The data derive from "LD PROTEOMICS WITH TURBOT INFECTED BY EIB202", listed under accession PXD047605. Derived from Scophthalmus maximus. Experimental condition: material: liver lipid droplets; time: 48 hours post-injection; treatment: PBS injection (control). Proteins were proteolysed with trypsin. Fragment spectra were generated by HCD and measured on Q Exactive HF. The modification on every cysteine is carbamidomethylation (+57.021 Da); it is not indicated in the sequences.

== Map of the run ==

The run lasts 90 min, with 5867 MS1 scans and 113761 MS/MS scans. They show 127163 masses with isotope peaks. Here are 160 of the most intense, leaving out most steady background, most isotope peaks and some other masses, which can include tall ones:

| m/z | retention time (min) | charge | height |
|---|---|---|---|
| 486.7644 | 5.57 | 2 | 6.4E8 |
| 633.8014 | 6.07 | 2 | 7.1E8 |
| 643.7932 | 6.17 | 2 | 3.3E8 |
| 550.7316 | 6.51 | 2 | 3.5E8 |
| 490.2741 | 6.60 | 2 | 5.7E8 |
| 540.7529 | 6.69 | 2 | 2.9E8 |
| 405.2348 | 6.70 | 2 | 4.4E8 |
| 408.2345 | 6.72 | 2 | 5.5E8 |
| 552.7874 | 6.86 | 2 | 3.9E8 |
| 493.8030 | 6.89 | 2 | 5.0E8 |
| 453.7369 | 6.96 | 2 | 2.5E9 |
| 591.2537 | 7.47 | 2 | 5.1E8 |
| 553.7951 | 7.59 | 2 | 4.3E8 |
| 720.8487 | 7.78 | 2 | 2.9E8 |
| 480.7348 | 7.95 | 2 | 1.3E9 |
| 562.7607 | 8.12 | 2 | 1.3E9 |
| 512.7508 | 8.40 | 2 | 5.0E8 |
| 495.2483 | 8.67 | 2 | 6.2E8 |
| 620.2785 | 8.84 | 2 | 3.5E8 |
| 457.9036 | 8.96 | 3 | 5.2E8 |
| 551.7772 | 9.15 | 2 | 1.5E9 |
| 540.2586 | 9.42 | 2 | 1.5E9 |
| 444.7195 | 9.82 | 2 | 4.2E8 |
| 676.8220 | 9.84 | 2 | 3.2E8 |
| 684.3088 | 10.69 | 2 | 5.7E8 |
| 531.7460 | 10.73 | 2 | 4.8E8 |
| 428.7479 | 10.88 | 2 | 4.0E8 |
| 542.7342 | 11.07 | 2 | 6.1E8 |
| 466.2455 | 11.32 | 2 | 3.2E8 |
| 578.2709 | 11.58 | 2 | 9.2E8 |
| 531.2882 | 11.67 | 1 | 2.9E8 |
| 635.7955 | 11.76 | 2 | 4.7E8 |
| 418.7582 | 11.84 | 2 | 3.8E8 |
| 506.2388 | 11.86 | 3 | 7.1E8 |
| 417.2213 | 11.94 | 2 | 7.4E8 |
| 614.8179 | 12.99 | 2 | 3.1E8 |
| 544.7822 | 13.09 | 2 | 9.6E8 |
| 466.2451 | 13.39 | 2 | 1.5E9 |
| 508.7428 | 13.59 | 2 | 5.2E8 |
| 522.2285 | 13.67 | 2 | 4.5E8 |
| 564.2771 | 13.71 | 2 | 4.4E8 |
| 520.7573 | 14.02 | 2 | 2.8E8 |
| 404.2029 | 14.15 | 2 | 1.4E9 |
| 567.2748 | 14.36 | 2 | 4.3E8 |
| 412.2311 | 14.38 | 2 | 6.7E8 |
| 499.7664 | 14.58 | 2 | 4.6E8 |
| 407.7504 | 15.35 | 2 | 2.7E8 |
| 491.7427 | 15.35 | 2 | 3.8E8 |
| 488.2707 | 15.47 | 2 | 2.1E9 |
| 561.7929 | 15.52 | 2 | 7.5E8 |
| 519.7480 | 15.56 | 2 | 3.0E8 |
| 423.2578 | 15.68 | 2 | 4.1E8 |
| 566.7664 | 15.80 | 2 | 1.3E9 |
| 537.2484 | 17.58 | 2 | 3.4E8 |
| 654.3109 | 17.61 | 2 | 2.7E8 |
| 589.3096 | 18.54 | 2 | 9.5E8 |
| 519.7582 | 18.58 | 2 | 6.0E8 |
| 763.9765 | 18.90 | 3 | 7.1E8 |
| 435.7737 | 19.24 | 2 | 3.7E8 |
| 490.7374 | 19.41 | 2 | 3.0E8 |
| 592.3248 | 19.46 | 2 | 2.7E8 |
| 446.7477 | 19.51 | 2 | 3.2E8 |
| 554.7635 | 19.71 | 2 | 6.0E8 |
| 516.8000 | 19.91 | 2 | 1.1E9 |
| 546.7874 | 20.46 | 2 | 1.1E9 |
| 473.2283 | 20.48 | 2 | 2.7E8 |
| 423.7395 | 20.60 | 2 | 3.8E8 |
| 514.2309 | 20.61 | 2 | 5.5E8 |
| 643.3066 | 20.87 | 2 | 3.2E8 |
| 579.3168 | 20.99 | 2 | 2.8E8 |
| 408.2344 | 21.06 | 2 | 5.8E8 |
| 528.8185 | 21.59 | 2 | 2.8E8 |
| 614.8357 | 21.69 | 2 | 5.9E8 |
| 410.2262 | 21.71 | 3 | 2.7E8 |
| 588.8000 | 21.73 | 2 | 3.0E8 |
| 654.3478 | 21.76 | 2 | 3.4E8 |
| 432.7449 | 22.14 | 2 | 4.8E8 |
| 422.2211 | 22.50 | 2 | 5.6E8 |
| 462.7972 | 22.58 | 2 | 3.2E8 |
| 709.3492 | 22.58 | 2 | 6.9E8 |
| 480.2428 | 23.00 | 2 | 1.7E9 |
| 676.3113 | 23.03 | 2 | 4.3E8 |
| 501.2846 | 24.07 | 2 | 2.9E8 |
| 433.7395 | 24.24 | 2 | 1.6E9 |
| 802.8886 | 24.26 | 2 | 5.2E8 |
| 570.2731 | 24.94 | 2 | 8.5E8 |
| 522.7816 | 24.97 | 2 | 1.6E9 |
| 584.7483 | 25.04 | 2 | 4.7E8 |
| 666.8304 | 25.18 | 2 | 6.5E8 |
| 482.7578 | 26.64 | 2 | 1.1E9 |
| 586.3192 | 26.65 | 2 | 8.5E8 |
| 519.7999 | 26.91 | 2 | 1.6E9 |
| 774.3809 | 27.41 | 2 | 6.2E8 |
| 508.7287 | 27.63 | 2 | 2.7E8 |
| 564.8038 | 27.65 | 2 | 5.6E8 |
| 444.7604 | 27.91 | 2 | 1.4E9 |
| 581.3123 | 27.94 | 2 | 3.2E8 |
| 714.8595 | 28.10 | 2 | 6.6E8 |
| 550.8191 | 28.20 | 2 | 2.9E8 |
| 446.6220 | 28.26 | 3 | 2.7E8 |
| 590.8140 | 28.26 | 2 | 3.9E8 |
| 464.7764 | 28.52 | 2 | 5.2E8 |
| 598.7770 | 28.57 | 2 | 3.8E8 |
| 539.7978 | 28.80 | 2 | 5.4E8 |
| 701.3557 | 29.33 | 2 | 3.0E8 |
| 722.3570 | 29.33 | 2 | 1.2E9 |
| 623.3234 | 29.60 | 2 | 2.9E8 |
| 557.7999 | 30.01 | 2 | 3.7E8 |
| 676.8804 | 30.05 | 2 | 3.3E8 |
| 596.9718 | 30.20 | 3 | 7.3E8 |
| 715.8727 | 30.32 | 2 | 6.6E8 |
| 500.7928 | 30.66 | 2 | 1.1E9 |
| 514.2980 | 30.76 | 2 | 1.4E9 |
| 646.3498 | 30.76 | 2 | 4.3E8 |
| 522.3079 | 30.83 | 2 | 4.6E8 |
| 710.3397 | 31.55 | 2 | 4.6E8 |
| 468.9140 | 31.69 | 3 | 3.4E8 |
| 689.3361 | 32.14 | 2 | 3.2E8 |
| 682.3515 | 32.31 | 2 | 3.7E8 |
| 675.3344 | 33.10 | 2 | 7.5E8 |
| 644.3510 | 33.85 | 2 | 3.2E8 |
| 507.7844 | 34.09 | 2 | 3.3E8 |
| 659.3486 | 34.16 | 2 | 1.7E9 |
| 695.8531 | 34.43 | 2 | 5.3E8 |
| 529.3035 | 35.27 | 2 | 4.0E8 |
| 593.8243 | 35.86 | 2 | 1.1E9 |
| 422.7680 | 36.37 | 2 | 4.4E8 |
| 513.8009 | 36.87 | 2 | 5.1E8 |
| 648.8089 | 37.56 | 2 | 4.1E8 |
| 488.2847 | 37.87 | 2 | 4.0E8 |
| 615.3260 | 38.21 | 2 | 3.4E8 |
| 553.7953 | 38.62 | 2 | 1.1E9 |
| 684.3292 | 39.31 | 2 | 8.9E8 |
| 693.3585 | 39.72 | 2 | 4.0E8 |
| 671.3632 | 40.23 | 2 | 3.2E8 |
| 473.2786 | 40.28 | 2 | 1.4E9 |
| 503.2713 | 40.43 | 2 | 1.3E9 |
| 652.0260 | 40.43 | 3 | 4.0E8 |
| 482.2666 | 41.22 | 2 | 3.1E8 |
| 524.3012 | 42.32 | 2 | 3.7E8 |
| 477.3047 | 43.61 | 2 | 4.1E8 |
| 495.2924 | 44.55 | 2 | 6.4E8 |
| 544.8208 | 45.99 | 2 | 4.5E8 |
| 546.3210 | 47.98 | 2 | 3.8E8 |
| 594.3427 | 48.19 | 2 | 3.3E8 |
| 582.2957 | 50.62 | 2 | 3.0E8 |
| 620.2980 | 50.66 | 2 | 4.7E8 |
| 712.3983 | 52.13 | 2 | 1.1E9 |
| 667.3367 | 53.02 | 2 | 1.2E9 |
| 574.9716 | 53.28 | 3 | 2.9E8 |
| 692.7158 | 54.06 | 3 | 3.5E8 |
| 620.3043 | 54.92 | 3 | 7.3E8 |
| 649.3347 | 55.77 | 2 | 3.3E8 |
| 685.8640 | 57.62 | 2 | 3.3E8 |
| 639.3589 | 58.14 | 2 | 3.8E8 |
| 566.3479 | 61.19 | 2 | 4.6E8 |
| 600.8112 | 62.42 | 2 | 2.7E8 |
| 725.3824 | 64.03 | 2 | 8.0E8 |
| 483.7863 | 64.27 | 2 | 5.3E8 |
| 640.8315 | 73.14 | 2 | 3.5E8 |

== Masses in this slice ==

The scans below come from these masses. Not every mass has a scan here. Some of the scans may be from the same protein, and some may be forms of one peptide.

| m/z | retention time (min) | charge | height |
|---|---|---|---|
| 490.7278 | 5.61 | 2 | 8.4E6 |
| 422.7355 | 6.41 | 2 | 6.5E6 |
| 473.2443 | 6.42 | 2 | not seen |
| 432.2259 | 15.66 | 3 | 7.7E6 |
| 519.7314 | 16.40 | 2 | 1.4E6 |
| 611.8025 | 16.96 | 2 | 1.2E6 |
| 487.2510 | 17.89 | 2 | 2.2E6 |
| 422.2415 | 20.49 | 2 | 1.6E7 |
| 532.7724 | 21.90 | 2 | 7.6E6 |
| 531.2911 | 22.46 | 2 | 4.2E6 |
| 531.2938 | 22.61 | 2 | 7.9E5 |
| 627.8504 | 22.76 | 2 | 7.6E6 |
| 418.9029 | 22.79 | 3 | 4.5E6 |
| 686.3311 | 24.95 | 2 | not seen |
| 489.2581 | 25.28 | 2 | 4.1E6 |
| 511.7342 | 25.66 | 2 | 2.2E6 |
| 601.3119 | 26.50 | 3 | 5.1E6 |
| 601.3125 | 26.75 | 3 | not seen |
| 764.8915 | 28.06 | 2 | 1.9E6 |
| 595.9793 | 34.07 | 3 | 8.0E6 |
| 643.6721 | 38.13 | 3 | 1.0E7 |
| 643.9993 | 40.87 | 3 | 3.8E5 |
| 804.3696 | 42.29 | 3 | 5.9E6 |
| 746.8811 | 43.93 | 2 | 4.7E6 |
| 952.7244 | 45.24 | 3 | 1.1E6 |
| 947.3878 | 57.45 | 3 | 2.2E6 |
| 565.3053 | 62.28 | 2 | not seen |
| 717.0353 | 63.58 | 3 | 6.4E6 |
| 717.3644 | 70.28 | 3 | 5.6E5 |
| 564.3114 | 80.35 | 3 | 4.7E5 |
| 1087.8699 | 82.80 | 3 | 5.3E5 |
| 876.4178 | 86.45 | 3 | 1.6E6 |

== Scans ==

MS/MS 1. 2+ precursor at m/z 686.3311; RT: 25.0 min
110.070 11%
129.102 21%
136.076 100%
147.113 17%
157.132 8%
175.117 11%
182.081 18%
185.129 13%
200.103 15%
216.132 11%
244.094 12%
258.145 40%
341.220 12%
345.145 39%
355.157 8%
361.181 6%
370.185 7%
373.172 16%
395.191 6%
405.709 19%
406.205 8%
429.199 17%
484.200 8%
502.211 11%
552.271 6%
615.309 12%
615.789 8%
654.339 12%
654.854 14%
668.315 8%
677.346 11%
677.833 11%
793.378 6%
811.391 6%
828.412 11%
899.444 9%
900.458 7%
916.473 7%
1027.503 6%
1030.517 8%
Peptide call: QALQQSTAAQYY, moderate
What each peak is: 136.076 = Y immonium, 182.081 = y1, 200.103 = b2, 345.145 = y2, 552.271 = b5-NH3, 811.391 = b8-NH3, 828.412 = b8, 899.444 = b9, 1027.503 = b10

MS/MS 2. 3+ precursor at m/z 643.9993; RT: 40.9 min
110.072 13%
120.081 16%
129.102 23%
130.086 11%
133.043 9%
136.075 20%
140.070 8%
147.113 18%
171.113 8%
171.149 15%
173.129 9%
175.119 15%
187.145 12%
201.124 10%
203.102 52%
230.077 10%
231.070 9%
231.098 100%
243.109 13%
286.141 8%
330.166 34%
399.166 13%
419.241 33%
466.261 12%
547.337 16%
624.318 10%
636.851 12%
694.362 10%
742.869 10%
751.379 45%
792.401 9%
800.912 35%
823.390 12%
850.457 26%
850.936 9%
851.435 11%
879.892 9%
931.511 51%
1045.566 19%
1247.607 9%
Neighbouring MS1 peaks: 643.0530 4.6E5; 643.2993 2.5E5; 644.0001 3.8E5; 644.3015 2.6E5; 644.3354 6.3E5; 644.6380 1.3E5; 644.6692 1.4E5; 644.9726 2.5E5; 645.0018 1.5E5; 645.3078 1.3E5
Peptide call: TEVVNN[Deamidated]NLNPTWKPFR, moderate / TEVVNNN[Deamidated]LNPTWKPFR, very weak
What each peak is (first sequence): 120.081 = F immonium, 175.119 = y1, 203.102 = a2, 230.077 = int(NN[Deamidated]), 231.098 = b2, 330.166 = b3, 419.241 = y3, 466.261 = y7^2+, 547.337 = y4, 636.851 = y10^2+, 694.362 = y11^2+, 742.869 = y12-NH3^2+, 751.379 = y12^2+, 792.401 = y13-NH3^2+, 800.912 = y13^2+, 850.457 = y14^2+, 931.511 = y7, 1045.566 = y8

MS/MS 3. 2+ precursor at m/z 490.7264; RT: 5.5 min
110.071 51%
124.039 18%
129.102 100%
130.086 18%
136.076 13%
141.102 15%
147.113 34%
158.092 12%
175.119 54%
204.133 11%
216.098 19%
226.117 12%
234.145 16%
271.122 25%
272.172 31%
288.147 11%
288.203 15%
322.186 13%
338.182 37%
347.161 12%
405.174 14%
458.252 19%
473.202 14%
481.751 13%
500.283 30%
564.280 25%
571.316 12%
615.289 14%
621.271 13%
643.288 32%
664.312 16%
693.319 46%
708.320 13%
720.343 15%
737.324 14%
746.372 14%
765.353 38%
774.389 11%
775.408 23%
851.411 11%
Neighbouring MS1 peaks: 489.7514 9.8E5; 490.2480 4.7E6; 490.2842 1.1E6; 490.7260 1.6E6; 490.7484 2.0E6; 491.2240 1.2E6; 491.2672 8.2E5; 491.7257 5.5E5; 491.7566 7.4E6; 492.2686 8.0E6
Peptide call: SQTGETAMR, weak
What each peak is: 158.092 = y1-NH3, 175.119 = y1, 216.098 = b2, 288.147 = y2-H2O, 664.312 = y6, 765.353 = y7

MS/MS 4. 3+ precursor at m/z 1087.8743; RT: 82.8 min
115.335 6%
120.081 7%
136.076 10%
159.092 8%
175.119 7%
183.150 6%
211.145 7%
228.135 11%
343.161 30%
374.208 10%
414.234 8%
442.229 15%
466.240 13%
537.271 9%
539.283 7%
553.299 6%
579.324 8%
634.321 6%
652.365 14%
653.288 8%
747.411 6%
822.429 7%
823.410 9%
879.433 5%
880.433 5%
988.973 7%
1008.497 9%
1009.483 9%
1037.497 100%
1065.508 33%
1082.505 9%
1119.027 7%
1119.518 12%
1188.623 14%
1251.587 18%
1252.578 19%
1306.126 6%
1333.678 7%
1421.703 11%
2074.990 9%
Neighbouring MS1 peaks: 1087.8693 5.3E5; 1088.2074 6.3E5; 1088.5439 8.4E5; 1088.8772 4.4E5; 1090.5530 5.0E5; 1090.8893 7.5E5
Peptide call: VQDVPIPIYYPPQSQDGLWGGEGWISGFR, very strong
What each peak is: 120.081 = F immonium, 136.076 = Y immonium, 159.092 = W immonium, 175.119 = y1, 183.150 = int(PI-CO), 211.145 = int(PI), 228.135 = b2, 343.161 = b3, 374.208 = y6-H2O^2+, 414.234 = a4, 442.229 = b4, 466.240 = y4, 537.271 = int(PIYY), 539.283 = b5, 579.324 = y5, 634.321 = int(PIYYP), 652.365 = b6, 653.288 = int(PPQSQD), 747.411 = int(PIPIYY), 822.429 = y7, 988.973 = y18^2+, 1008.497 = y9, 1037.497 = y19^2+, 1065.508 = y10, 1119.027 = y20^2+, 1188.623 = b10, 1251.587 = y11, 1421.703 = y13

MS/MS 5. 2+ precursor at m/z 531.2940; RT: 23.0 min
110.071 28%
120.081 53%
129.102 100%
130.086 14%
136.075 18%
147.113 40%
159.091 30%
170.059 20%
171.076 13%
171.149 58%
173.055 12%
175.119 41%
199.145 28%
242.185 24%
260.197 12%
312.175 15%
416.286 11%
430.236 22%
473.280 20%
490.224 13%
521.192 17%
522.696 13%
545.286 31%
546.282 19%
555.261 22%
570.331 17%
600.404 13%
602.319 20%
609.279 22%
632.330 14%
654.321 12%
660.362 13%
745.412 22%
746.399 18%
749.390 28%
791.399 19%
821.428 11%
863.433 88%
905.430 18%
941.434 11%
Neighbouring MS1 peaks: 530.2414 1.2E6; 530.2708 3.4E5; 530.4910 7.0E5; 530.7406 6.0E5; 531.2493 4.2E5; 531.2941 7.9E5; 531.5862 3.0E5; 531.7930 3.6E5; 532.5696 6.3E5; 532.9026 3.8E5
Peptide call: VVNFEVQAR, strong
What each peak is: 120.081 = F immonium, 171.149 = a2, 175.119 = y1, 199.145 = b2, 473.280 = y4, 490.224 = int(VNFE), 602.319 = y5, 749.390 = y6, 863.433 = y7

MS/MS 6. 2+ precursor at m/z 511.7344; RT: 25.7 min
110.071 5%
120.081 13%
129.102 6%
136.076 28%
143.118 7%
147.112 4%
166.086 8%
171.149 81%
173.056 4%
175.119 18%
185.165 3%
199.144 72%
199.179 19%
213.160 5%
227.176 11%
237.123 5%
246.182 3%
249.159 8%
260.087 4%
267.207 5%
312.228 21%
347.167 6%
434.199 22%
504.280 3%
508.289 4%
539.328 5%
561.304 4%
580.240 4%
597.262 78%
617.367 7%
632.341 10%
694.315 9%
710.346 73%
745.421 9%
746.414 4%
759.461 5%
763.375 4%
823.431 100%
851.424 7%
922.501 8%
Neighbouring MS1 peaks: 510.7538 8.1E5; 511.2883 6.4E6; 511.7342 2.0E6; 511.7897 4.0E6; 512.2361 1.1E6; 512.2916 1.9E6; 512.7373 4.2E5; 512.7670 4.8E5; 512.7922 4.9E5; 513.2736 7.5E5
Peptide call: DGSMAWEVK, strong
What each peak is: 129.102 = y1-H2O, 147.112 = y1, 173.056 = b2, 246.182 = y2, 260.087 = b3, 561.304 = y4, 632.341 = y5, 763.375 = y6
Probable co-eluting peptide: VVILYSGDR (2+, m/z 511.29): 175.119 = y1, 199.144 = b2, 312.228 = b3, 347.167 = y3, 434.199 = y4, 597.262 = y5, 710.346 = y6, 823.431 = y7, 922.501 = y8

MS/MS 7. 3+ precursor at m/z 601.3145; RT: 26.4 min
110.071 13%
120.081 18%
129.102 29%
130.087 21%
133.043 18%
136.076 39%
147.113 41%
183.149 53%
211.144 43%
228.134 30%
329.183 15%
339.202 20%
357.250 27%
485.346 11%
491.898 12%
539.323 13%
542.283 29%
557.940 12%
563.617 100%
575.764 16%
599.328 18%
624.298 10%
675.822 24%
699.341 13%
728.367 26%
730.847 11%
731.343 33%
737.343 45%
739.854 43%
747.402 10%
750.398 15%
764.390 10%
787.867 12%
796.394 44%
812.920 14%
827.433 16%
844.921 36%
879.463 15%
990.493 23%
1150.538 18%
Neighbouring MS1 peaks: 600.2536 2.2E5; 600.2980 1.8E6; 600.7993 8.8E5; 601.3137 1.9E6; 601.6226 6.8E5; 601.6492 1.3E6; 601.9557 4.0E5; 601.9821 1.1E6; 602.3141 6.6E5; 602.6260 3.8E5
Peptide call: IPLQSLCGGEM[Oxidation]DKPIK, very strong
What each peak is: 129.102 = y1-H2O, 130.087 = y1-NH3, 133.043 = C(cam) immonium, 147.113 = y1, 183.149 = a2, 211.144 = b2, 329.183 = int(LQS), 339.202 = int(PLQ), 357.250 = y3, 485.346 = y4, 539.323 = b5, 563.617 = y15^3+, 575.764 = y10^2+, 675.822 = y12^2+, 730.847 = y13-H2O^2+, 731.343 = y13-NH3^2+, 739.854 = y13^2+, 747.402 = y6, 796.394 = y14^2+, 812.920 = y15-CH4SO^2+, 844.921 = y15^2+, 990.493 = y9

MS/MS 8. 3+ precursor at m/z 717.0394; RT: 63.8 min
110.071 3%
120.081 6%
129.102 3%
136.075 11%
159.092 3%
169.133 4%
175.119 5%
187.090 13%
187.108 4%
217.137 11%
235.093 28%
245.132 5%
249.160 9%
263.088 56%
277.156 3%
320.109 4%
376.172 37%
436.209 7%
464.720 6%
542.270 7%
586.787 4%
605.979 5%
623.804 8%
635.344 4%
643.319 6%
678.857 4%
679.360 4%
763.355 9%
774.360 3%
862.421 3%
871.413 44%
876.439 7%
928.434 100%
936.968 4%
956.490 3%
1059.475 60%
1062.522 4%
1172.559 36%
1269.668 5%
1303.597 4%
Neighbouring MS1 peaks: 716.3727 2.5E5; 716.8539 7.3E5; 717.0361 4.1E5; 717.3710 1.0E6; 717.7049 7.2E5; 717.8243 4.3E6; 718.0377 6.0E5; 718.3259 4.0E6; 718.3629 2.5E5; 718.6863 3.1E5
Peptide call: LYGPTNFSPIINHVACFAK, weak
What each peak is: 110.071 = H immonium, 120.081 = F immonium, 129.102 = y1-H2O, 136.075 = Y immonium, 249.160 = a2, 277.156 = b2, 605.979 = y16^3+, 635.344 = y11^2+, 678.857 = y12^2+, 679.360 = y12^2+ isotope, 862.421 = b8-H2O, 936.968 = y17^2+, 1269.668 = y11
Probable co-eluting peptide: MMLMGPMTGFYR (2+, m/z 717.82): 175.119 = y1, 263.088 = b2, 376.172 = b3, 542.270 = y4, 643.319 = y5, 774.360 = y6, 871.413 = y7, 928.434 = y8, 1059.475 = y9, 1172.559 = y10, 1303.597 = y11

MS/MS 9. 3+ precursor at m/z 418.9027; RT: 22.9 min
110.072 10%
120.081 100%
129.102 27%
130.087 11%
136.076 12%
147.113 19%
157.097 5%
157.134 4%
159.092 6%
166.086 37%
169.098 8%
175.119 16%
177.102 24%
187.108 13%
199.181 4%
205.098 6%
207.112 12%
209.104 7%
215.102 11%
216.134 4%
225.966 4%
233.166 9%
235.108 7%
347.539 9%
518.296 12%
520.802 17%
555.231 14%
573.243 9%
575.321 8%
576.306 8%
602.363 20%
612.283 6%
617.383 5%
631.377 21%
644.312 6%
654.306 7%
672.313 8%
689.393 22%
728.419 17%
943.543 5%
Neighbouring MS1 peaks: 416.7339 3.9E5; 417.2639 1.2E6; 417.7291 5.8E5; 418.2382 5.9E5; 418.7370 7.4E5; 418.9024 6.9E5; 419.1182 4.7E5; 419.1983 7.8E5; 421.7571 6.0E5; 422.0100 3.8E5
Peptide call: VDPSKPEELLK, very strong
What each peak is: 129.102 = y1-H2O, 130.087 = y1-NH3, 147.113 = y1, 187.108 = a2, 215.102 = b2, 347.539 = y9^3+, 520.802 = y9^2+, 728.419 = y6, 943.543 = y8

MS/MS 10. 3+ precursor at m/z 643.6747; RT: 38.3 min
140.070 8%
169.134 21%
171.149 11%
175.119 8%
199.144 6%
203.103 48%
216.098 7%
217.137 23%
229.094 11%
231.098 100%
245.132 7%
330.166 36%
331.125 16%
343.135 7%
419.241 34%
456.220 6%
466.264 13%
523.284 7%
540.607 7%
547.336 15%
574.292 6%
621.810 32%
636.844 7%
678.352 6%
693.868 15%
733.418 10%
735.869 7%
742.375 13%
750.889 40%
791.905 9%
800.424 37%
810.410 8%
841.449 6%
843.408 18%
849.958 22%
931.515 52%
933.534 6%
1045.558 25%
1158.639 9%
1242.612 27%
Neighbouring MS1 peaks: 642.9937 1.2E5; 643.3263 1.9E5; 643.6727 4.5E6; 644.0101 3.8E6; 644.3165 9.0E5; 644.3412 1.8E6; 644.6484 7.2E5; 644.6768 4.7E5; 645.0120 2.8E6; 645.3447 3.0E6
Peptide call: TEVVNNNLNPTWKPFR, strong
What each peak is: 171.149 = int(VV-CO), 175.119 = y1, 199.144 = int(VV), 203.103 = a2, 229.094 = int(NN), 231.098 = b2, 330.166 = b3, 343.135 = int(NNN), 419.241 = y3, 456.220 = int(NNNL), 466.264 = y7^2+, 523.284 = y8^2+, 547.336 = y4, 636.844 = y10^2+, 693.868 = y11^2+, 733.418 = y5, 742.375 = y12-NH3^2+, 750.889 = y12^2+, 791.905 = y13-NH3^2+, 800.424 = y13^2+, 841.449 = y14-NH3^2+, 849.958 = y14^2+, 931.515 = y7, 1045.558 = y8, 1158.639 = y9

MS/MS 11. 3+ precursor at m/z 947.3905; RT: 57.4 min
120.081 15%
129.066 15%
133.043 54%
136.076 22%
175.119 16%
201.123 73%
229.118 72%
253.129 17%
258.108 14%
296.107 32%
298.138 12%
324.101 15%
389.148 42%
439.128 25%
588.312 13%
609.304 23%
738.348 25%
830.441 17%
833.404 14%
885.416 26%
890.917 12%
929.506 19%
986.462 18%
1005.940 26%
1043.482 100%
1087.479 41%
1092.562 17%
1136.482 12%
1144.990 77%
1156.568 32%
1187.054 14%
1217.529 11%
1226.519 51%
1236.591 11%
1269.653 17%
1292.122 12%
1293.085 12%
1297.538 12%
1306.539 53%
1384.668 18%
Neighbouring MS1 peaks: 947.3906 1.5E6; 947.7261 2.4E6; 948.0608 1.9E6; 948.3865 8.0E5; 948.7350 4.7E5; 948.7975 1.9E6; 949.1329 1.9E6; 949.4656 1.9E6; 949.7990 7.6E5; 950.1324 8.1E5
Peptide call: VECYDYDDDGSHDLIGTFETTMTR, very strong
What each peak is: 120.081 = F immonium, 133.043 = C(cam) immonium, 136.076 = Y immonium, 175.119 = y1, 201.123 = a2, 229.118 = b2, 296.107 = int(CY-CO), 324.101 = int(CY), 389.148 = b3, 439.128 = int(CYD), 609.304 = y5, 738.348 = y6, 833.404 = y15^2+, 885.416 = y7, 890.917 = y16^2+, 986.462 = y8, 1005.940 = y18^2+, 1043.482 = y9, 1087.479 = y19^2+, 1136.482 = y20-NH3^2+, 1144.990 = y20^2+, 1156.568 = y10, 1226.519 = y21^2+, 1269.653 = y11, 1297.538 = y22-H2O^2+, 1306.539 = y22^2+, 1384.668 = y12

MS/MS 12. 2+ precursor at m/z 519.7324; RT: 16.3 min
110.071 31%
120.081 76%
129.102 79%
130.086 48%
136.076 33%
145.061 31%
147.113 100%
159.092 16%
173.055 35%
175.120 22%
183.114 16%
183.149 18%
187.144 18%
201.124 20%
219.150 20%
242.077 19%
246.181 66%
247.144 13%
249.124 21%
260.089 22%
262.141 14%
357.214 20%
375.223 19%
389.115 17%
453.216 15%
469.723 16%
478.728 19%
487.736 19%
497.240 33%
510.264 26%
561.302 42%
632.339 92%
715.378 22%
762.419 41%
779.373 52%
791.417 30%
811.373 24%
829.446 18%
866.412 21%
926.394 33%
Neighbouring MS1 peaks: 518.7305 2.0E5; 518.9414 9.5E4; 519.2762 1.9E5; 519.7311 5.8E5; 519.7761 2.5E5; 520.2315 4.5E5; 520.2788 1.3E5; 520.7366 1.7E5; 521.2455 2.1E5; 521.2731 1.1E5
Compared with scan 6, the neutral mass is about 16.00 Da heavier. Shared peaks include scan 6's b2, b3, y1, y2, y4 and y5. Shifted by that mass: that scan's y6 to 779.373.
Peptide call: DGSM[Oxidation]AWEVK, very strong
What each peak is: 129.102 = y1-H2O, 130.086 = y1-NH3, 145.061 = a2, 147.113 = y1, 159.092 = W immonium, 173.055 = b2, 242.077 = b3-H2O, 246.181 = y2, 260.089 = b3, 357.214 = y3-H2O, 375.223 = y3, 389.115 = b4-H2O, 453.216 = y8-H2O^2+, 487.736 = precursor-CH4SO^2+, 561.302 = y4, 632.339 = y5, 715.378 = y6-CH4SO, 779.373 = y6, 866.412 = y7

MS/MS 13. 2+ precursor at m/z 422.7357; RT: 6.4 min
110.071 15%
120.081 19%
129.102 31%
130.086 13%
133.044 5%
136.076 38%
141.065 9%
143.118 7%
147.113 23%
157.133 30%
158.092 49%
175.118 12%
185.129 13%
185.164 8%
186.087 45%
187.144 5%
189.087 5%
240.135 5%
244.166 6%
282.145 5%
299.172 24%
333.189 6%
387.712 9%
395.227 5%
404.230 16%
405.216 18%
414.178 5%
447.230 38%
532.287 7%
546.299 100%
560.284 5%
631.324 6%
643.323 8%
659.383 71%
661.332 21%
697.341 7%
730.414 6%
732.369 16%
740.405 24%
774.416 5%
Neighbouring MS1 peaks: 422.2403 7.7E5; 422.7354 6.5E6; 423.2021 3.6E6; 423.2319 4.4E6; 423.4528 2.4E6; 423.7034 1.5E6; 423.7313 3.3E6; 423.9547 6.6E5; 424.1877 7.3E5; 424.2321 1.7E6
Peptide call: NAIVNASR, very strong
What each peak is: 157.133 = int(AI-CO), 158.092 = a2, 175.118 = y1, 185.129 = int(AI), 186.087 = b2, 282.145 = b3-NH3, 299.172 = b3, 333.189 = y3, 447.230 = y4, 546.299 = y5, 659.383 = y6, 730.414 = y7

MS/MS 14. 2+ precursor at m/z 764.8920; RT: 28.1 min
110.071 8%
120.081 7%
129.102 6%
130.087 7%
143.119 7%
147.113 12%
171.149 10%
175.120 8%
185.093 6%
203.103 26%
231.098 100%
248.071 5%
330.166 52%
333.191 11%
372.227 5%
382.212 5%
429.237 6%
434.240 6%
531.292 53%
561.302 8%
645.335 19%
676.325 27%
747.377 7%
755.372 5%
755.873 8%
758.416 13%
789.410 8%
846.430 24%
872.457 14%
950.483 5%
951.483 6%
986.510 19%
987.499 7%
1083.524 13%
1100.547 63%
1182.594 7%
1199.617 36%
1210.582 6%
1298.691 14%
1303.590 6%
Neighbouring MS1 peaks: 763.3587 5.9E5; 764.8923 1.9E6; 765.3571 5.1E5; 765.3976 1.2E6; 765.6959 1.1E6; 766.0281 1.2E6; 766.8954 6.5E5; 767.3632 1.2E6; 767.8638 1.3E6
Relative to scan 10, this peptide measures about 400.23 Da lighter. Recurring here: scan 10's b2 and b3. Moved by the same mass: that scan's y5 to 333.191 (y2 here), y7 to 531.292 (y4 here), y8 to 645.335 (y5 here), y9 to 758.416 (y6 here).
Peptide call: TEVVNNNLNPTWK, very strong
What each peak is: 129.102 = y1-H2O, 130.087 = y1-NH3, 147.113 = y1, 203.103 = a2, 231.098 = b2, 330.166 = b3, 333.191 = y2, 429.237 = b4, 434.240 = y3, 531.292 = y4, 645.335 = y5, 758.416 = y6, 872.457 = y7, 986.510 = y8, 1083.524 = y9-NH3, 1100.547 = y9, 1182.594 = y10-NH3, 1199.617 = y10, 1298.691 = y11

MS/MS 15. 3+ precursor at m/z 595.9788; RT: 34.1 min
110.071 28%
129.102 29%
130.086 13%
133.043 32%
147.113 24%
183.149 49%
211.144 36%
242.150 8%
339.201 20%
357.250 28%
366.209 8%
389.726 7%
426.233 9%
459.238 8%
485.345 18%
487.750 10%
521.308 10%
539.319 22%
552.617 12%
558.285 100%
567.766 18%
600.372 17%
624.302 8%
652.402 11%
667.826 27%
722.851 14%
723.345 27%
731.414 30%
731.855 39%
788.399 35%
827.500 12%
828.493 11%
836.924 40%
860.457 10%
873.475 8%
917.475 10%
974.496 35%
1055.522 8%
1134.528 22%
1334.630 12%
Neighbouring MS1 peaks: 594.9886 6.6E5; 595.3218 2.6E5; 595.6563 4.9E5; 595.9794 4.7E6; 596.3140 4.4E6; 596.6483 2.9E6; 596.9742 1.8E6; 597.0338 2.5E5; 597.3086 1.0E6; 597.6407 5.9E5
Relative to scan 7, the neutral mass is about 16.01 Da lighter. Shared peaks include scan 7's b2, b5, y1, y3 and y4. Moved by the same mass, divided by the ion's charge: scan 7's y9 to 974.496, y10^2+ to 567.766, y12^2+ to 667.826, y13^2+ to 731.855, y14^2+ to 788.399.
Peptide call: IPLQSLCGGEMDKPIK, very strong
What each peak is: 129.102 = y1-H2O, 130.086 = y1-NH3, 133.043 = C(cam) immonium, 147.113 = y1, 183.149 = a2, 211.144 = b2, 242.150 = int(LQ), 339.201 = int(PLQ), 357.250 = y3, 366.209 = y6^2+, 426.233 = int(PLQS), 459.238 = y8^2+, 485.345 = y4, 487.750 = y9^2+, 521.308 = b5-H2O, 539.319 = b5, 558.285 = y15^3+, 567.766 = y10^2+, 600.372 = y5, 652.402 = b6, 667.826 = y12^2+, 722.851 = y13-H2O^2+, 723.345 = y13-NH3^2+, 731.414 = y6, 731.855 = y13^2+, 788.399 = y14^2+, 836.924 = y15^2+, 860.457 = y7, 917.475 = y8, 974.496 = y9, 1055.522 = b10, 1134.528 = y10, 1334.630 = y12

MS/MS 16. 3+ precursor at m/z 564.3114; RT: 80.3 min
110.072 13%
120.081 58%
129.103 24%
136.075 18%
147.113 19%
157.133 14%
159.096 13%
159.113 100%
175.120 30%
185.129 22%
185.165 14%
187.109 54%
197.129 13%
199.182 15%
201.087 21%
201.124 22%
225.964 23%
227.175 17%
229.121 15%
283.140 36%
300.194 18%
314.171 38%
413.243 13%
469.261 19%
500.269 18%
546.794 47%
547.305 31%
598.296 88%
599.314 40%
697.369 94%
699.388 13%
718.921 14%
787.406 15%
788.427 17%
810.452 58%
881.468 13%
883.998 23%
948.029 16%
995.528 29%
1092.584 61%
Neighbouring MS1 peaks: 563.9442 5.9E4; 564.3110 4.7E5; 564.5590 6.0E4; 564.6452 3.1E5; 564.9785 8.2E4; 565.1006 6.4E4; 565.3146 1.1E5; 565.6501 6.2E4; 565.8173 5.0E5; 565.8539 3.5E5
Peptide call: SVLAEVPGQLVEFFR, very strong
What each peak is: 120.081 = F immonium, 157.133 = int(LA-CO), 159.113 = a2, 175.120 = y1, 185.129 = int(LA), 187.109 = b2, 197.129 = int(VP), 201.087 = int(AE), 201.124 = int(EV-CO), 229.121 = int(EV), 283.140 = int(PGQ), 300.194 = b3, 314.171 = int(LAE), 413.243 = int(VLAE), 469.261 = y3, 500.269 = b5, 546.794 = y9^2+, 598.296 = y4, 697.369 = y5, 810.452 = y6, 881.468 = b9, 995.528 = y8, 1092.584 = y9

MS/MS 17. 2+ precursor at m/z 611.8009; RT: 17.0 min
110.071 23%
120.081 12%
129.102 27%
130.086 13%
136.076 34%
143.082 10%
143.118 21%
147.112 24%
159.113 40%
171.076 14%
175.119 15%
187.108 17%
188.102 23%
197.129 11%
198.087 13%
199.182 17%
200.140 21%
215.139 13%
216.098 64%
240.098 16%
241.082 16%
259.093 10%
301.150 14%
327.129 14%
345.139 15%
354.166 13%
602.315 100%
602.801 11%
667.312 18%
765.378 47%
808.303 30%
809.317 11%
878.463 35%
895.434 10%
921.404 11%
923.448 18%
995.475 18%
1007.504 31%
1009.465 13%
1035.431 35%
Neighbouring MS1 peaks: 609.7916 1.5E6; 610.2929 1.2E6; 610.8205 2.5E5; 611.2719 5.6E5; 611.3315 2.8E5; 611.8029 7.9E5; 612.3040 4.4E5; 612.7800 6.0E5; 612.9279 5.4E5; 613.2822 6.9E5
Peptide call: NTELYPGDSVK, very strong
What each peak is: 129.102 = y1-H2O, 130.086 = y1-NH3, 136.076 = Y immonium, 147.112 = y1, 159.113 = int(SV-CO), 187.108 = int(SV), 188.102 = a2, 198.087 = b2-H2O, 216.098 = b2, 327.129 = b3-H2O, 345.139 = b3, 602.315 = y6, 602.801 = precursor-H2O^2+, 765.378 = y7, 878.463 = y8, 1007.504 = y9

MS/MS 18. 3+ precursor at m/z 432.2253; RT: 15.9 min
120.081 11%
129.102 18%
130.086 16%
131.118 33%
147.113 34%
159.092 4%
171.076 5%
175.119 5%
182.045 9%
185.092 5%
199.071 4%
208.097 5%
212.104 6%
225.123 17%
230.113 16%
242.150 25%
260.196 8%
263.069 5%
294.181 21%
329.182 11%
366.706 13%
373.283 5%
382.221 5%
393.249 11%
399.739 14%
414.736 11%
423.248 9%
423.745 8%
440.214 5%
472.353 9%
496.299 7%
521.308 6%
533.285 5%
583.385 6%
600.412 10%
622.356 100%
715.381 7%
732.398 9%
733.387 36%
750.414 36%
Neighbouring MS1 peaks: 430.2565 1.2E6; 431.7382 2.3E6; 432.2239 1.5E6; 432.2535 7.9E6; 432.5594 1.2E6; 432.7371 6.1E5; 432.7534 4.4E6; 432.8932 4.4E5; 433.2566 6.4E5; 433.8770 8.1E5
Peptide call: QTPTGWQLAHR, weak / TQNAVEVTGTFK, very weak
What each peak is (first sequence): 159.092 = W immonium, 175.119 = y1, 212.104 = b2-H2O, 230.113 = b2, 496.299 = y4, 533.285 = y9^2+

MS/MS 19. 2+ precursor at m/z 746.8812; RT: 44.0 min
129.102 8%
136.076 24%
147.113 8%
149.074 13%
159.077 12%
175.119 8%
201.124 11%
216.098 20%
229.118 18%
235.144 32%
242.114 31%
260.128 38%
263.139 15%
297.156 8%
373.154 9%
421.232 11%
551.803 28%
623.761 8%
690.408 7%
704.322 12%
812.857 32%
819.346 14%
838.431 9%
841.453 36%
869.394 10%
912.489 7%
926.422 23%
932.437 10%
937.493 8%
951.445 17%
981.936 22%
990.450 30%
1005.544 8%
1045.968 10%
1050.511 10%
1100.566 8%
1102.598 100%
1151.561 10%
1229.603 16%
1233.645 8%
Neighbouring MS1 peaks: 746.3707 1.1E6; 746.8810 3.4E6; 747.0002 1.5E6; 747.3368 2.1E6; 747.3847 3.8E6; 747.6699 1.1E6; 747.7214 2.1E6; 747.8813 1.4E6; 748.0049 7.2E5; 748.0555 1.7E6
Peptide call: VELTVSCESLLDK, strong
What each peak is: 129.102 = y1-H2O, 147.113 = y1, 201.124 = a2, 229.118 = b2, 951.445 = y8, 1050.511 = y9, 1151.561 = y10
Probable co-eluting peptide: YVEYVDNTFLTK (2+, m/z 746.37): 263.139 = b2, 838.431 = y7, 937.493 = y8, 1100.566 = y9, 1229.603 = y10

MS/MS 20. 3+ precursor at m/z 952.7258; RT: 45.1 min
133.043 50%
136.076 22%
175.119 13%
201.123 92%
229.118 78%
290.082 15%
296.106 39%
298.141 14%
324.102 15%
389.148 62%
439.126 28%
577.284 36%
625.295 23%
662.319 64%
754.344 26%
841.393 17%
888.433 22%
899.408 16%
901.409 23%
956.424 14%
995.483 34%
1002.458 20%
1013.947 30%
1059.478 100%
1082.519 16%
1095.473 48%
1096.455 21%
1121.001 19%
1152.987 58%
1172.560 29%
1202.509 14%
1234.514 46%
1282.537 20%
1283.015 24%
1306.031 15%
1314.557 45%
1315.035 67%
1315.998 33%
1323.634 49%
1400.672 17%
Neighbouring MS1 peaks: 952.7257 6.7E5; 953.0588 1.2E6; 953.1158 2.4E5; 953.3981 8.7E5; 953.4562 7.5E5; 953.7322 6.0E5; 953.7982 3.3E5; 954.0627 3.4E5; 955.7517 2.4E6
Relative to scan 11, this peptide measures about 16.01 Da heavier. Shared peaks include that scan's b2, b3 and y1. Shifted by that mass: scan 11's y5 to 625.295, y6 to 754.344, y7 to 901.409, y8 to 1002.458, y9 to 1059.478.
Peptide call: VECYDYDDDGSHDLIGTFETTM[Oxidation]TR, very strong
What each peak is: 133.043 = C(cam) immonium, 136.076 = Y immonium, 175.119 = y1, 201.123 = a2, 229.118 = b2, 290.082 = int(EC), 296.106 = int(CY-CO), 324.102 = int(CY), 389.148 = b3, 439.126 = int(CYD), 625.295 = y5, 754.344 = y6, 841.393 = y15^2+, 901.409 = y7, 956.424 = y17^2+, 995.483 = y9-CH4SO, 1002.458 = y8, 1013.947 = y18^2+, 1059.478 = y9, 1095.473 = y19^2+, 1152.987 = y20^2+, 1172.560 = y10, 1202.509 = y21-CH4SO^2+, 1234.514 = y21^2+, 1306.031 = y22-NH3^2+, 1400.672 = y12

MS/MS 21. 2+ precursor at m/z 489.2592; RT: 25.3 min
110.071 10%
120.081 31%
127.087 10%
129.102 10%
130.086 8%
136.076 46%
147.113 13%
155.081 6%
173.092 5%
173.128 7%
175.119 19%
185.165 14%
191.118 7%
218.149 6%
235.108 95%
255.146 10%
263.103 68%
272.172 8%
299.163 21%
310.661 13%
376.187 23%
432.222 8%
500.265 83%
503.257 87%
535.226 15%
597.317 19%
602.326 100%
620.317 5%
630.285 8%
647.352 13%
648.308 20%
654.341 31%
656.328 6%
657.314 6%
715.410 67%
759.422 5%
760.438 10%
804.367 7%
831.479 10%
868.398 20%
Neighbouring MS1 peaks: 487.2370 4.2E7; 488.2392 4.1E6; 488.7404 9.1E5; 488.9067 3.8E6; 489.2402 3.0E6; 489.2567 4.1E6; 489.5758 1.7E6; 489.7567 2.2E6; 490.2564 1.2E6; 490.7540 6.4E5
Peptide call: DFLVAQER, strong
What each peak is: 120.081 = F immonium, 175.119 = y1, 235.108 = a2, 263.103 = b2, 376.187 = b3, 432.222 = y3, 503.257 = y4, 602.326 = y5, 715.410 = y6
Probable co-eluting peptide: DGPHQLYGPPMPR (3+, m/z 488.91): 272.172 = y2, 500.265 = y4, 535.226 = b5, 597.317 = y5, 648.308 = b6, 654.341 = y6, 868.398 = b8

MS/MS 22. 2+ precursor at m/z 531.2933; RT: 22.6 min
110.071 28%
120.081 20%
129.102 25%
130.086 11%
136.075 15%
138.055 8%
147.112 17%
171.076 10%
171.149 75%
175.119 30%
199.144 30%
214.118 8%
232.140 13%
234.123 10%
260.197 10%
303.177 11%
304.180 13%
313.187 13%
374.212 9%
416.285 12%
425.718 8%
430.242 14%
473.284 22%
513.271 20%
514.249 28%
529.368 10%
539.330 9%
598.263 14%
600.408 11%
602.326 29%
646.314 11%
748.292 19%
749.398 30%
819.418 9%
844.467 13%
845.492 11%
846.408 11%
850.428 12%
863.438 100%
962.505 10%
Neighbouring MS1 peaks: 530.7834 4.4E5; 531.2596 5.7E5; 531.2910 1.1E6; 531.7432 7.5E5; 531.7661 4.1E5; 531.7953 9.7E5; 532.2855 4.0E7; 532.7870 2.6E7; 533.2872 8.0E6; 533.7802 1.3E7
The same precursor as scan 5 and at about the same time. The peaks in common include scan 5's b2, y1, y4, y5, y6 and y7.
Peptide call: VVNFEVQAR, very strong
What each peak is: 120.081 = F immonium, 171.149 = a2, 175.119 = y1, 199.144 = b2, 214.118 = int(VN), 313.187 = b3, 374.212 = y3, 473.284 = y4, 602.326 = y5, 749.398 = y6, 846.408 = y7-NH3, 863.438 = y7, 962.505 = y8

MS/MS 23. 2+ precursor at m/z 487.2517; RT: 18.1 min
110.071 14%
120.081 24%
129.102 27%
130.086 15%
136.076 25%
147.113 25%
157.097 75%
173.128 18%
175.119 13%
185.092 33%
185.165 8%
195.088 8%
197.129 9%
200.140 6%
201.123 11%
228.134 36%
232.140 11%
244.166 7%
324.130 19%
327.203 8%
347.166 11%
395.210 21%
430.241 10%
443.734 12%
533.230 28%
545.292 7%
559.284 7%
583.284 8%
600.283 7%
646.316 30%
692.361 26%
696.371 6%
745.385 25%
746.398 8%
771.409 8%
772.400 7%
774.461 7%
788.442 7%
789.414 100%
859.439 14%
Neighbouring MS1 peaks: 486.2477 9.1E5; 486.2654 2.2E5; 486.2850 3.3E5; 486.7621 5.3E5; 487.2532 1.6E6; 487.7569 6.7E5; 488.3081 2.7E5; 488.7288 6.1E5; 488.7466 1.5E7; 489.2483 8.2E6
Peptide call: SPPPVDFSK, very strong
What each peak is: 120.081 = F immonium, 129.102 = y1-H2O, 130.086 = y1-NH3, 147.113 = y1, 157.097 = a2, 185.092 = b2, 197.129 = int(PV), 395.210 = y7^2+, 443.734 = y8^2+, 692.361 = y6, 771.409 = y7-H2O, 789.414 = y7

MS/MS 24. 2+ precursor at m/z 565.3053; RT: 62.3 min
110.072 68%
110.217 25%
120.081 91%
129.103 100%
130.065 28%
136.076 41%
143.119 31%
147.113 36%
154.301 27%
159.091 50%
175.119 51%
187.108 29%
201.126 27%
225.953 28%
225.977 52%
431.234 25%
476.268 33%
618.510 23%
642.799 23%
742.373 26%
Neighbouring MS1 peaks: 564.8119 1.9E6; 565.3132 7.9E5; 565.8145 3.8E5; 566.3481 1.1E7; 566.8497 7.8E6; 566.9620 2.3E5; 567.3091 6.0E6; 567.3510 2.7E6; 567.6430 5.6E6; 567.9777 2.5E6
Peptide call: unassigned

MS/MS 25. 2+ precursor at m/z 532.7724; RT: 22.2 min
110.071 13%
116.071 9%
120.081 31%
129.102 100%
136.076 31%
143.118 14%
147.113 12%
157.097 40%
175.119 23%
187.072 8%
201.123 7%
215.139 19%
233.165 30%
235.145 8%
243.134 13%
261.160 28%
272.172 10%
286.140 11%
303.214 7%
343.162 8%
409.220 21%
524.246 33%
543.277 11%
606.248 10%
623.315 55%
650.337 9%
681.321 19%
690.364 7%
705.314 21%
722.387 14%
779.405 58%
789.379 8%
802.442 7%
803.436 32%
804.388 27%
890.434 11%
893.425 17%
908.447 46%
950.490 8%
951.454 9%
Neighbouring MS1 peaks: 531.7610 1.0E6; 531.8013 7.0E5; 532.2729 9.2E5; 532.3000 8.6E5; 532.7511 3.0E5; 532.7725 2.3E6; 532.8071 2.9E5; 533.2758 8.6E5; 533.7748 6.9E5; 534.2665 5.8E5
Peptide call: GVEGVVDAYR, very strong
What each peak is: 129.102 = a2, 136.076 = Y immonium, 157.097 = b2, 175.119 = y1, 187.072 = int(EG), 286.140 = b3, 343.162 = b4, 409.220 = y3, 524.246 = y4, 623.315 = y5, 722.387 = y6, 779.405 = y7, 890.434 = b9, 908.447 = y8

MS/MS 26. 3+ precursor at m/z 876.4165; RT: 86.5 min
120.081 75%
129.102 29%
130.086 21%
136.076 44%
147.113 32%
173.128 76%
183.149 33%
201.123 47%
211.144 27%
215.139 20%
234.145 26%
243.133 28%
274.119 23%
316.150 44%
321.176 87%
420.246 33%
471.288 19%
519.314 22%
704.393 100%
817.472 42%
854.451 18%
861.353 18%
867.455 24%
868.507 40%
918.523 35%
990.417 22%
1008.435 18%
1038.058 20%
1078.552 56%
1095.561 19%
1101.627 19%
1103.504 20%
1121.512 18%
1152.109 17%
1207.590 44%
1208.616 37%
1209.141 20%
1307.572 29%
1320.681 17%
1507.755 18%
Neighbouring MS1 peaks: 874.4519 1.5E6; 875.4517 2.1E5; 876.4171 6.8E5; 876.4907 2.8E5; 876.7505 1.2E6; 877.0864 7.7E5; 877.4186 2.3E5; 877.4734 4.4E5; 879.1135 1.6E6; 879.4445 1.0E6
Peptide call: TVDLSDDDFLGELECTLGQVVSSK, very strong
What each peak is: 120.081 = F immonium, 129.102 = y1-H2O, 130.086 = y1-NH3, 147.113 = y1, 173.128 = a2, 201.123 = b2, 215.139 = int(TL), 234.145 = y2, 243.133 = int(EL), 316.150 = b3, 321.176 = y3, 420.246 = y4, 519.314 = y5, 704.393 = y7, 817.472 = y8, 861.353 = b8, 918.523 = y9, 990.417 = b9-H2O, 1078.552 = y10, 1103.504 = b10-H2O, 1121.512 = b10, 1207.590 = y11, 1307.572 = b12, 1320.681 = y12

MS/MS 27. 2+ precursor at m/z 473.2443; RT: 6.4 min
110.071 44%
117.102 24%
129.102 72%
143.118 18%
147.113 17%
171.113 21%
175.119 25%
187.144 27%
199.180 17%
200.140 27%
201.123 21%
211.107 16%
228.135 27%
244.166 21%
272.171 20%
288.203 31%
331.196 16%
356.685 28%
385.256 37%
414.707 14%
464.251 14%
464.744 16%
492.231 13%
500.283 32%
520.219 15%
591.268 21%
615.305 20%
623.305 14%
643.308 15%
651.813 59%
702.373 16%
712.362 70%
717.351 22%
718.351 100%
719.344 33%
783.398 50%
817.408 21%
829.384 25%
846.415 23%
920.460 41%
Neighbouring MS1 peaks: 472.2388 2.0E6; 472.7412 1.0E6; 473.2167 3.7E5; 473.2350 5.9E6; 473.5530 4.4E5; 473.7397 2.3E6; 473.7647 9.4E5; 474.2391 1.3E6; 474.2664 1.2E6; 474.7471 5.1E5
Peptide call: VQNCLSPK, very strong
What each peak is: 129.102 = y1-H2O, 147.113 = y1, 200.140 = a2, 211.107 = b2-NH3, 228.135 = b2, 244.166 = y2, 331.196 = y3, 414.707 = y7-H2O^2+, 718.351 = y6, 829.384 = y7-NH3, 846.415 = y7
Probable co-eluting peptide: LGSTHHAPDDIPR (3+, m/z 472.57): 171.113 = b2, 175.119 = y1, 272.171 = y2, 385.256 = y3, 500.283 = y4, 712.362 = y6, 783.398 = y7, 920.460 = y8

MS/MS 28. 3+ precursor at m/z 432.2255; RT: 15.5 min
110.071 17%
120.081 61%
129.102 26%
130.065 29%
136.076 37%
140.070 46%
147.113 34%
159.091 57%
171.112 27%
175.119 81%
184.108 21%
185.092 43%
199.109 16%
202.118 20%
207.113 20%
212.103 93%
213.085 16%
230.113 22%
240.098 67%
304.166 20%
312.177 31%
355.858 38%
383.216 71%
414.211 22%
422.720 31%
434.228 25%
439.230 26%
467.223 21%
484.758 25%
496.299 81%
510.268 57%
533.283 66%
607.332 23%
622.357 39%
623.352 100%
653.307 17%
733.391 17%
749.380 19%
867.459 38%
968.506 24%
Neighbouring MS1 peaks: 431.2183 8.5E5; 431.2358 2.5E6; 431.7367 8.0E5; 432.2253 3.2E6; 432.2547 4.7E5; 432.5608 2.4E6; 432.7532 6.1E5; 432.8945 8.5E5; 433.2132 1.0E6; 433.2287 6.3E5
Peptide call: QTPTGWQLAHR, very strong
What each peak is: 110.071 = H immonium, 159.091 = W immonium, 171.112 = int(TP-CO), 175.119 = y1, 199.109 = int(TP), 202.118 = a2, 212.103 = b2-H2O, 213.085 = b2-NH3, 230.113 = b2, 304.166 = y5-NH3^2+, 312.177 = y2, 355.858 = y9^3+, 383.216 = y3, 467.223 = b5-H2O, 484.758 = y8^2+, 496.299 = y4, 533.283 = y9^2+, 607.332 = y5-NH3, 653.307 = b6-H2O, 867.459 = y7, 968.506 = y8

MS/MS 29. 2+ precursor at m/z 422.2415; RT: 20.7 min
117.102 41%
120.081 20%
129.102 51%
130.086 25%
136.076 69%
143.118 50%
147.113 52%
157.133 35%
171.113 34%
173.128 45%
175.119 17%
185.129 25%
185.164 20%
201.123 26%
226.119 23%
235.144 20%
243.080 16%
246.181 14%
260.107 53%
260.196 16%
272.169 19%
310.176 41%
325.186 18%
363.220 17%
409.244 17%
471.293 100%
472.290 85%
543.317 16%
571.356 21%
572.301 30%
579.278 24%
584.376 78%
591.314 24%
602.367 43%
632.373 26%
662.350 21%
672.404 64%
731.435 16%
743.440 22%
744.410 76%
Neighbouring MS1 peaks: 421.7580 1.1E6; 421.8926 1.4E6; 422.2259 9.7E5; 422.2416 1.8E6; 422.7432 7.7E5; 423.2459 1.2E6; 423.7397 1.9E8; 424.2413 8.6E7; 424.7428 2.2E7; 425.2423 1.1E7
Peptide call: VCLPQVK, very strong
What each peak is: 129.102 = y1-H2O, 130.086 = y1-NH3, 147.113 = y1, 246.181 = y2, 260.107 = b2, 325.186 = int(PQV), 471.293 = y4, 584.376 = y5, 744.410 = y6
Probable co-eluting peptide: VATVSLPR (2+, m/z 421.76): 171.113 = b2, 175.119 = y1, 472.290 = y4, 571.356 = y5, 672.404 = y6, 743.440 = y7

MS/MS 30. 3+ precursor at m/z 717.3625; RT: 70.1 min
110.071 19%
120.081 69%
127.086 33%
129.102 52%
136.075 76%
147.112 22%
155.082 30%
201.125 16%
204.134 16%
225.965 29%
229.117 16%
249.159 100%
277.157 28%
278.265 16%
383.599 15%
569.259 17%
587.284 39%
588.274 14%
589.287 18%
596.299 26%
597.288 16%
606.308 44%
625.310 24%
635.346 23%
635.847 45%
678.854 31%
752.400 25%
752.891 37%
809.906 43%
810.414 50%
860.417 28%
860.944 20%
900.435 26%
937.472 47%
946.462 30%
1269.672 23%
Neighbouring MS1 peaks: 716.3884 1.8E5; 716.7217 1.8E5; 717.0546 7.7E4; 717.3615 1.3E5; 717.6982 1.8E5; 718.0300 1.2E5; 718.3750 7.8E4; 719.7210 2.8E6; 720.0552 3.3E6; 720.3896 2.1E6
Peptide call: LYGPTN[Deamidated]FSPIINHVACFAK, strong
What each peak is: 110.071 = H immonium, 120.081 = F immonium, 127.086 = int(GP-CO), 129.102 = y1-H2O, 136.075 = Y immonium, 147.112 = y1, 155.082 = int(GP), 201.125 = y2-NH3, 249.159 = a2, 277.157 = b2, 606.308 = y16^3+, 635.346 = y11^2+, 678.854 = y12^2+, 752.400 = y13^2+, 809.906 = y14^2+, 810.414 = y14^2+ isotope, 860.417 = y15^2+, 900.435 = y16-NH3^2+, 937.472 = y17^2+, 946.462 = y8, 1269.672 = y11

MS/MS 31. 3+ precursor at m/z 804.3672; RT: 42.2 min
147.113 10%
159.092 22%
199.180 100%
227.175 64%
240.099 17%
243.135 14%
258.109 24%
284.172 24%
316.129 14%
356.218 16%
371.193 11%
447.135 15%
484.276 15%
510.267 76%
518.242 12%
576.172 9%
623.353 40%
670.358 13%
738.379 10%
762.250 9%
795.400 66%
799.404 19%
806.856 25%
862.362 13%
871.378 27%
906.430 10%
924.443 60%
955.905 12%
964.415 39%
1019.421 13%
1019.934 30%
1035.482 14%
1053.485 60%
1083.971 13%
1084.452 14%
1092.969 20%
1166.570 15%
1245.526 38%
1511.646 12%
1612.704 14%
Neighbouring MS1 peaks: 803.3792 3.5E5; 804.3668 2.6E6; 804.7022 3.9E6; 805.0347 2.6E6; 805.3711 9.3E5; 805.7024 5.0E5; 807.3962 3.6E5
Peptide call: LLEQWETDDDIEEGDLPEHK, very strong
What each peak is: 147.113 = y1, 159.092 = W immonium, 199.180 = a2, 227.175 = b2, 240.099 = int(EQ-H2O), 243.135 = int(LE), 258.109 = int(EQ), 284.172 = y2, 316.129 = int(WE), 356.218 = b3, 371.193 = int(LEQ), 447.135 = int(TDDD), 484.276 = b4, 510.267 = y4, 518.242 = y9-H2O^2+, 623.353 = y5, 670.358 = b5, 738.379 = y6, 795.400 = y7, 799.404 = b6, 806.856 = y14^2+, 862.362 = y15-H2O^2+, 871.378 = y15^2+, 906.430 = y8-H2O, 924.443 = y8, 955.905 = y16-NH3^2+, 964.415 = y16^2+, 1019.934 = y17-NH3^2+, 1035.482 = y9-H2O, 1053.485 = y9, 1084.452 = y18-NH3^2+, 1092.969 = y18^2+, 1166.570 = y10, 1245.526 = b10, 1511.646 = y13, 1612.704 = y14

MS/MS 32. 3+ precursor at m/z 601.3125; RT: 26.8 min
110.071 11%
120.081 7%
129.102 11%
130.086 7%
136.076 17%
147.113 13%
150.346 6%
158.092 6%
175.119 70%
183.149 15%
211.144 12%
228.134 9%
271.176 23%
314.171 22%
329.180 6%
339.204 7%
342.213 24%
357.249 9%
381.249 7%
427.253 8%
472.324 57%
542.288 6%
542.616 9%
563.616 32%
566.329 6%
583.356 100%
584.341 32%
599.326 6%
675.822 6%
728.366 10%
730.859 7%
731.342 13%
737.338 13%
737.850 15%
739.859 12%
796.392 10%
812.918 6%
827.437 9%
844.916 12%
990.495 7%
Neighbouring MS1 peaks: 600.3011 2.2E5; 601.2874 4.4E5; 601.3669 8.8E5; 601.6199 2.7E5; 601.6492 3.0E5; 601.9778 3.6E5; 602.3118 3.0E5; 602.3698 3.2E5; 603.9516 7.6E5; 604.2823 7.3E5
The same precursor as scan 7 and at about the same time. Recurring here: scan 7's y1, y3, y9, y12^2+, y13^2+, y14^2+, y15^2+ and y15^3+.
Peptide call: IPLQSLCGGEM[Oxidation]DKPIK, strong
What each peak is: 129.102 = y1-H2O, 130.086 = y1-NH3, 147.113 = y1, 183.149 = a2, 211.144 = b2, 329.180 = int(LQS), 339.204 = int(PLQ), 357.249 = y3, 563.616 = y15^3+, 675.822 = y12^2+, 731.342 = y13-NH3^2+, 739.859 = y13^2+, 796.392 = y14^2+, 812.918 = y15-CH4SO^2+, 844.916 = y15^2+, 990.495 = y9

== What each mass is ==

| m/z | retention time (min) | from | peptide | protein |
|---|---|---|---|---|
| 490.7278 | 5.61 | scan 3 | SQTGETAMR (uncertain) | Copine-3 (A0A2U9CW43), if the peptide is right |
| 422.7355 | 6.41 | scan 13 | NAIVNASR | Copine-3 (A0A2U9CW43) |
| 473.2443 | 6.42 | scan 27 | VQNCLSPK | Copine-3 (A0A2U9CW43) |
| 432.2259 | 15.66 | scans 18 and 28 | QTPTGWQLAHR | Copine-3 (A0A2U9CW43) |
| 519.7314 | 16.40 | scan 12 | DGSM[Oxidation]AWEVK | MESD |
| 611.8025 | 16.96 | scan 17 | NTELYPGDSVK | Large ribosomal subunit protein bL28m (A0A6A4SDT1) |
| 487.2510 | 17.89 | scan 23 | SPPPVDFSK | MESD |
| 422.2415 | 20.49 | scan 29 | VCLPQVK | Copine-3 (A0A2U9CW43) |
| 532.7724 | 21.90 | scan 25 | GVEGVVDAYR | Copine-3 (A0A2U9CW43) |
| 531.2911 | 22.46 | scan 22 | VVNFEVQAR | Copine-3 (A0A2U9CW43) |
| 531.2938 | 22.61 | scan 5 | VVNFEVQAR | Copine-3 (A0A2U9CW43) |
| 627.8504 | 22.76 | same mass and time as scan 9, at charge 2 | VDPSKPEELLK | MESD |
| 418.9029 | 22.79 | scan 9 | VDPSKPEELLK | MESD |
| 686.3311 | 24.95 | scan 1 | QALQQSTAAQYY (uncertain) | Copine-3 (A0A2U9CW43), if the peptide is right |
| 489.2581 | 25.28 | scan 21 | DFLVAQER | MESD |
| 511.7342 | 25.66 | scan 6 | DGSMAWEVK | MESD |
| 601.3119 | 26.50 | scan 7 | IPLQSLCGGEM[Oxidation]DKPIK | Copine-3 (A0A2U9CW43) |
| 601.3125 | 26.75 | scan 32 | IPLQSLCGGEM[Oxidation]DKPIK | Copine-3 (A0A2U9CW43) |
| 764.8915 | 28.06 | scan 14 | TEVVNNNLNPTWK | Copine-3 (A0A2U9CW43) |
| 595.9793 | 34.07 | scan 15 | IPLQSLCGGEMDKPIK | Copine-3 (A0A2U9CW43) |
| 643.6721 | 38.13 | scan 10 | TEVVNNNLNPTWKPFR | Copine-3 (A0A2U9CW43) |
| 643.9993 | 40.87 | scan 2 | TEVVNN[Deamidated]NLNPTWKPFR (site uncertain) | Copine-3 (A0A2U9CW43) |
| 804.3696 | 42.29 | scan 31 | LLEQWETDDDIEEGDLPEHK | MESD |
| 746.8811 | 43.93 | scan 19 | VELTVSCESLLDK | Copine-3 (A0A2U9CW43) |
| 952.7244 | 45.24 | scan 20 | VECYDYDDDGSHDLIGTFETTM[Oxidation]TR | Copine-3 (A0A2U9CW43) |
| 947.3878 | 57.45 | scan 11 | VECYDYDDDGSHDLIGTFETTMTR | Copine-3 (A0A2U9CW43) |
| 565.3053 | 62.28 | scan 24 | unknown | - |
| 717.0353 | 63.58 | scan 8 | LYGPTNFSPIINHVACFAK (uncertain) | Copine-3 (A0A2U9CW43), if the peptide is right |
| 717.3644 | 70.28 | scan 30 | LYGPTN[Deamidated]FSPIINHVACFAK | Copine-3 (A0A2U9CW43) |
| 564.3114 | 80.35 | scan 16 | SVLAEVPGQLVEFFR | Copine-3 (A0A2U9CW43) |
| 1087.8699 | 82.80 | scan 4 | VQDVPIPIYYPPQSQDGLWGGEGWISGFR | Large ribosomal subunit protein bL28m (A0A6A4SDT1) |
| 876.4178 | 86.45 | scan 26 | TVDLSDDDFLGELECTLGQVVSSK | Copine-3 (A0A2U9CW43) |

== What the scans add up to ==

- Scans 2, 5, 7, 10, 11, 13, 14, 15, 16, 19, 20, 22, 25, 26, 27, 28, 29, 30 and 32: 14 peptides of Copine-3 (SMAX5B_001838, A0A2U9CW43). These scans cover residues 9-21, 51-58, 86-109, 140-148, 168-234, 373-408, 438-445 and 505-519 of its 538 residues. Scans 1, 3, 8 and 18 may belong here too.
- Scans 4 and 17: 2 peptides of Large ribosomal subunit protein bL28m (F2P81_017139, A0A6A4SDT1). These scans cover residues 1235-1263 and 1346-1356 of its 1425 residues.
- Scans 6, 9, 12, 21, 23 and 31: 5 peptides of LRP chaperone MESD (MESD, A0A8D3AYL6). These scans cover residues 91-110, 112-131 and 188-204 of its 262 residues.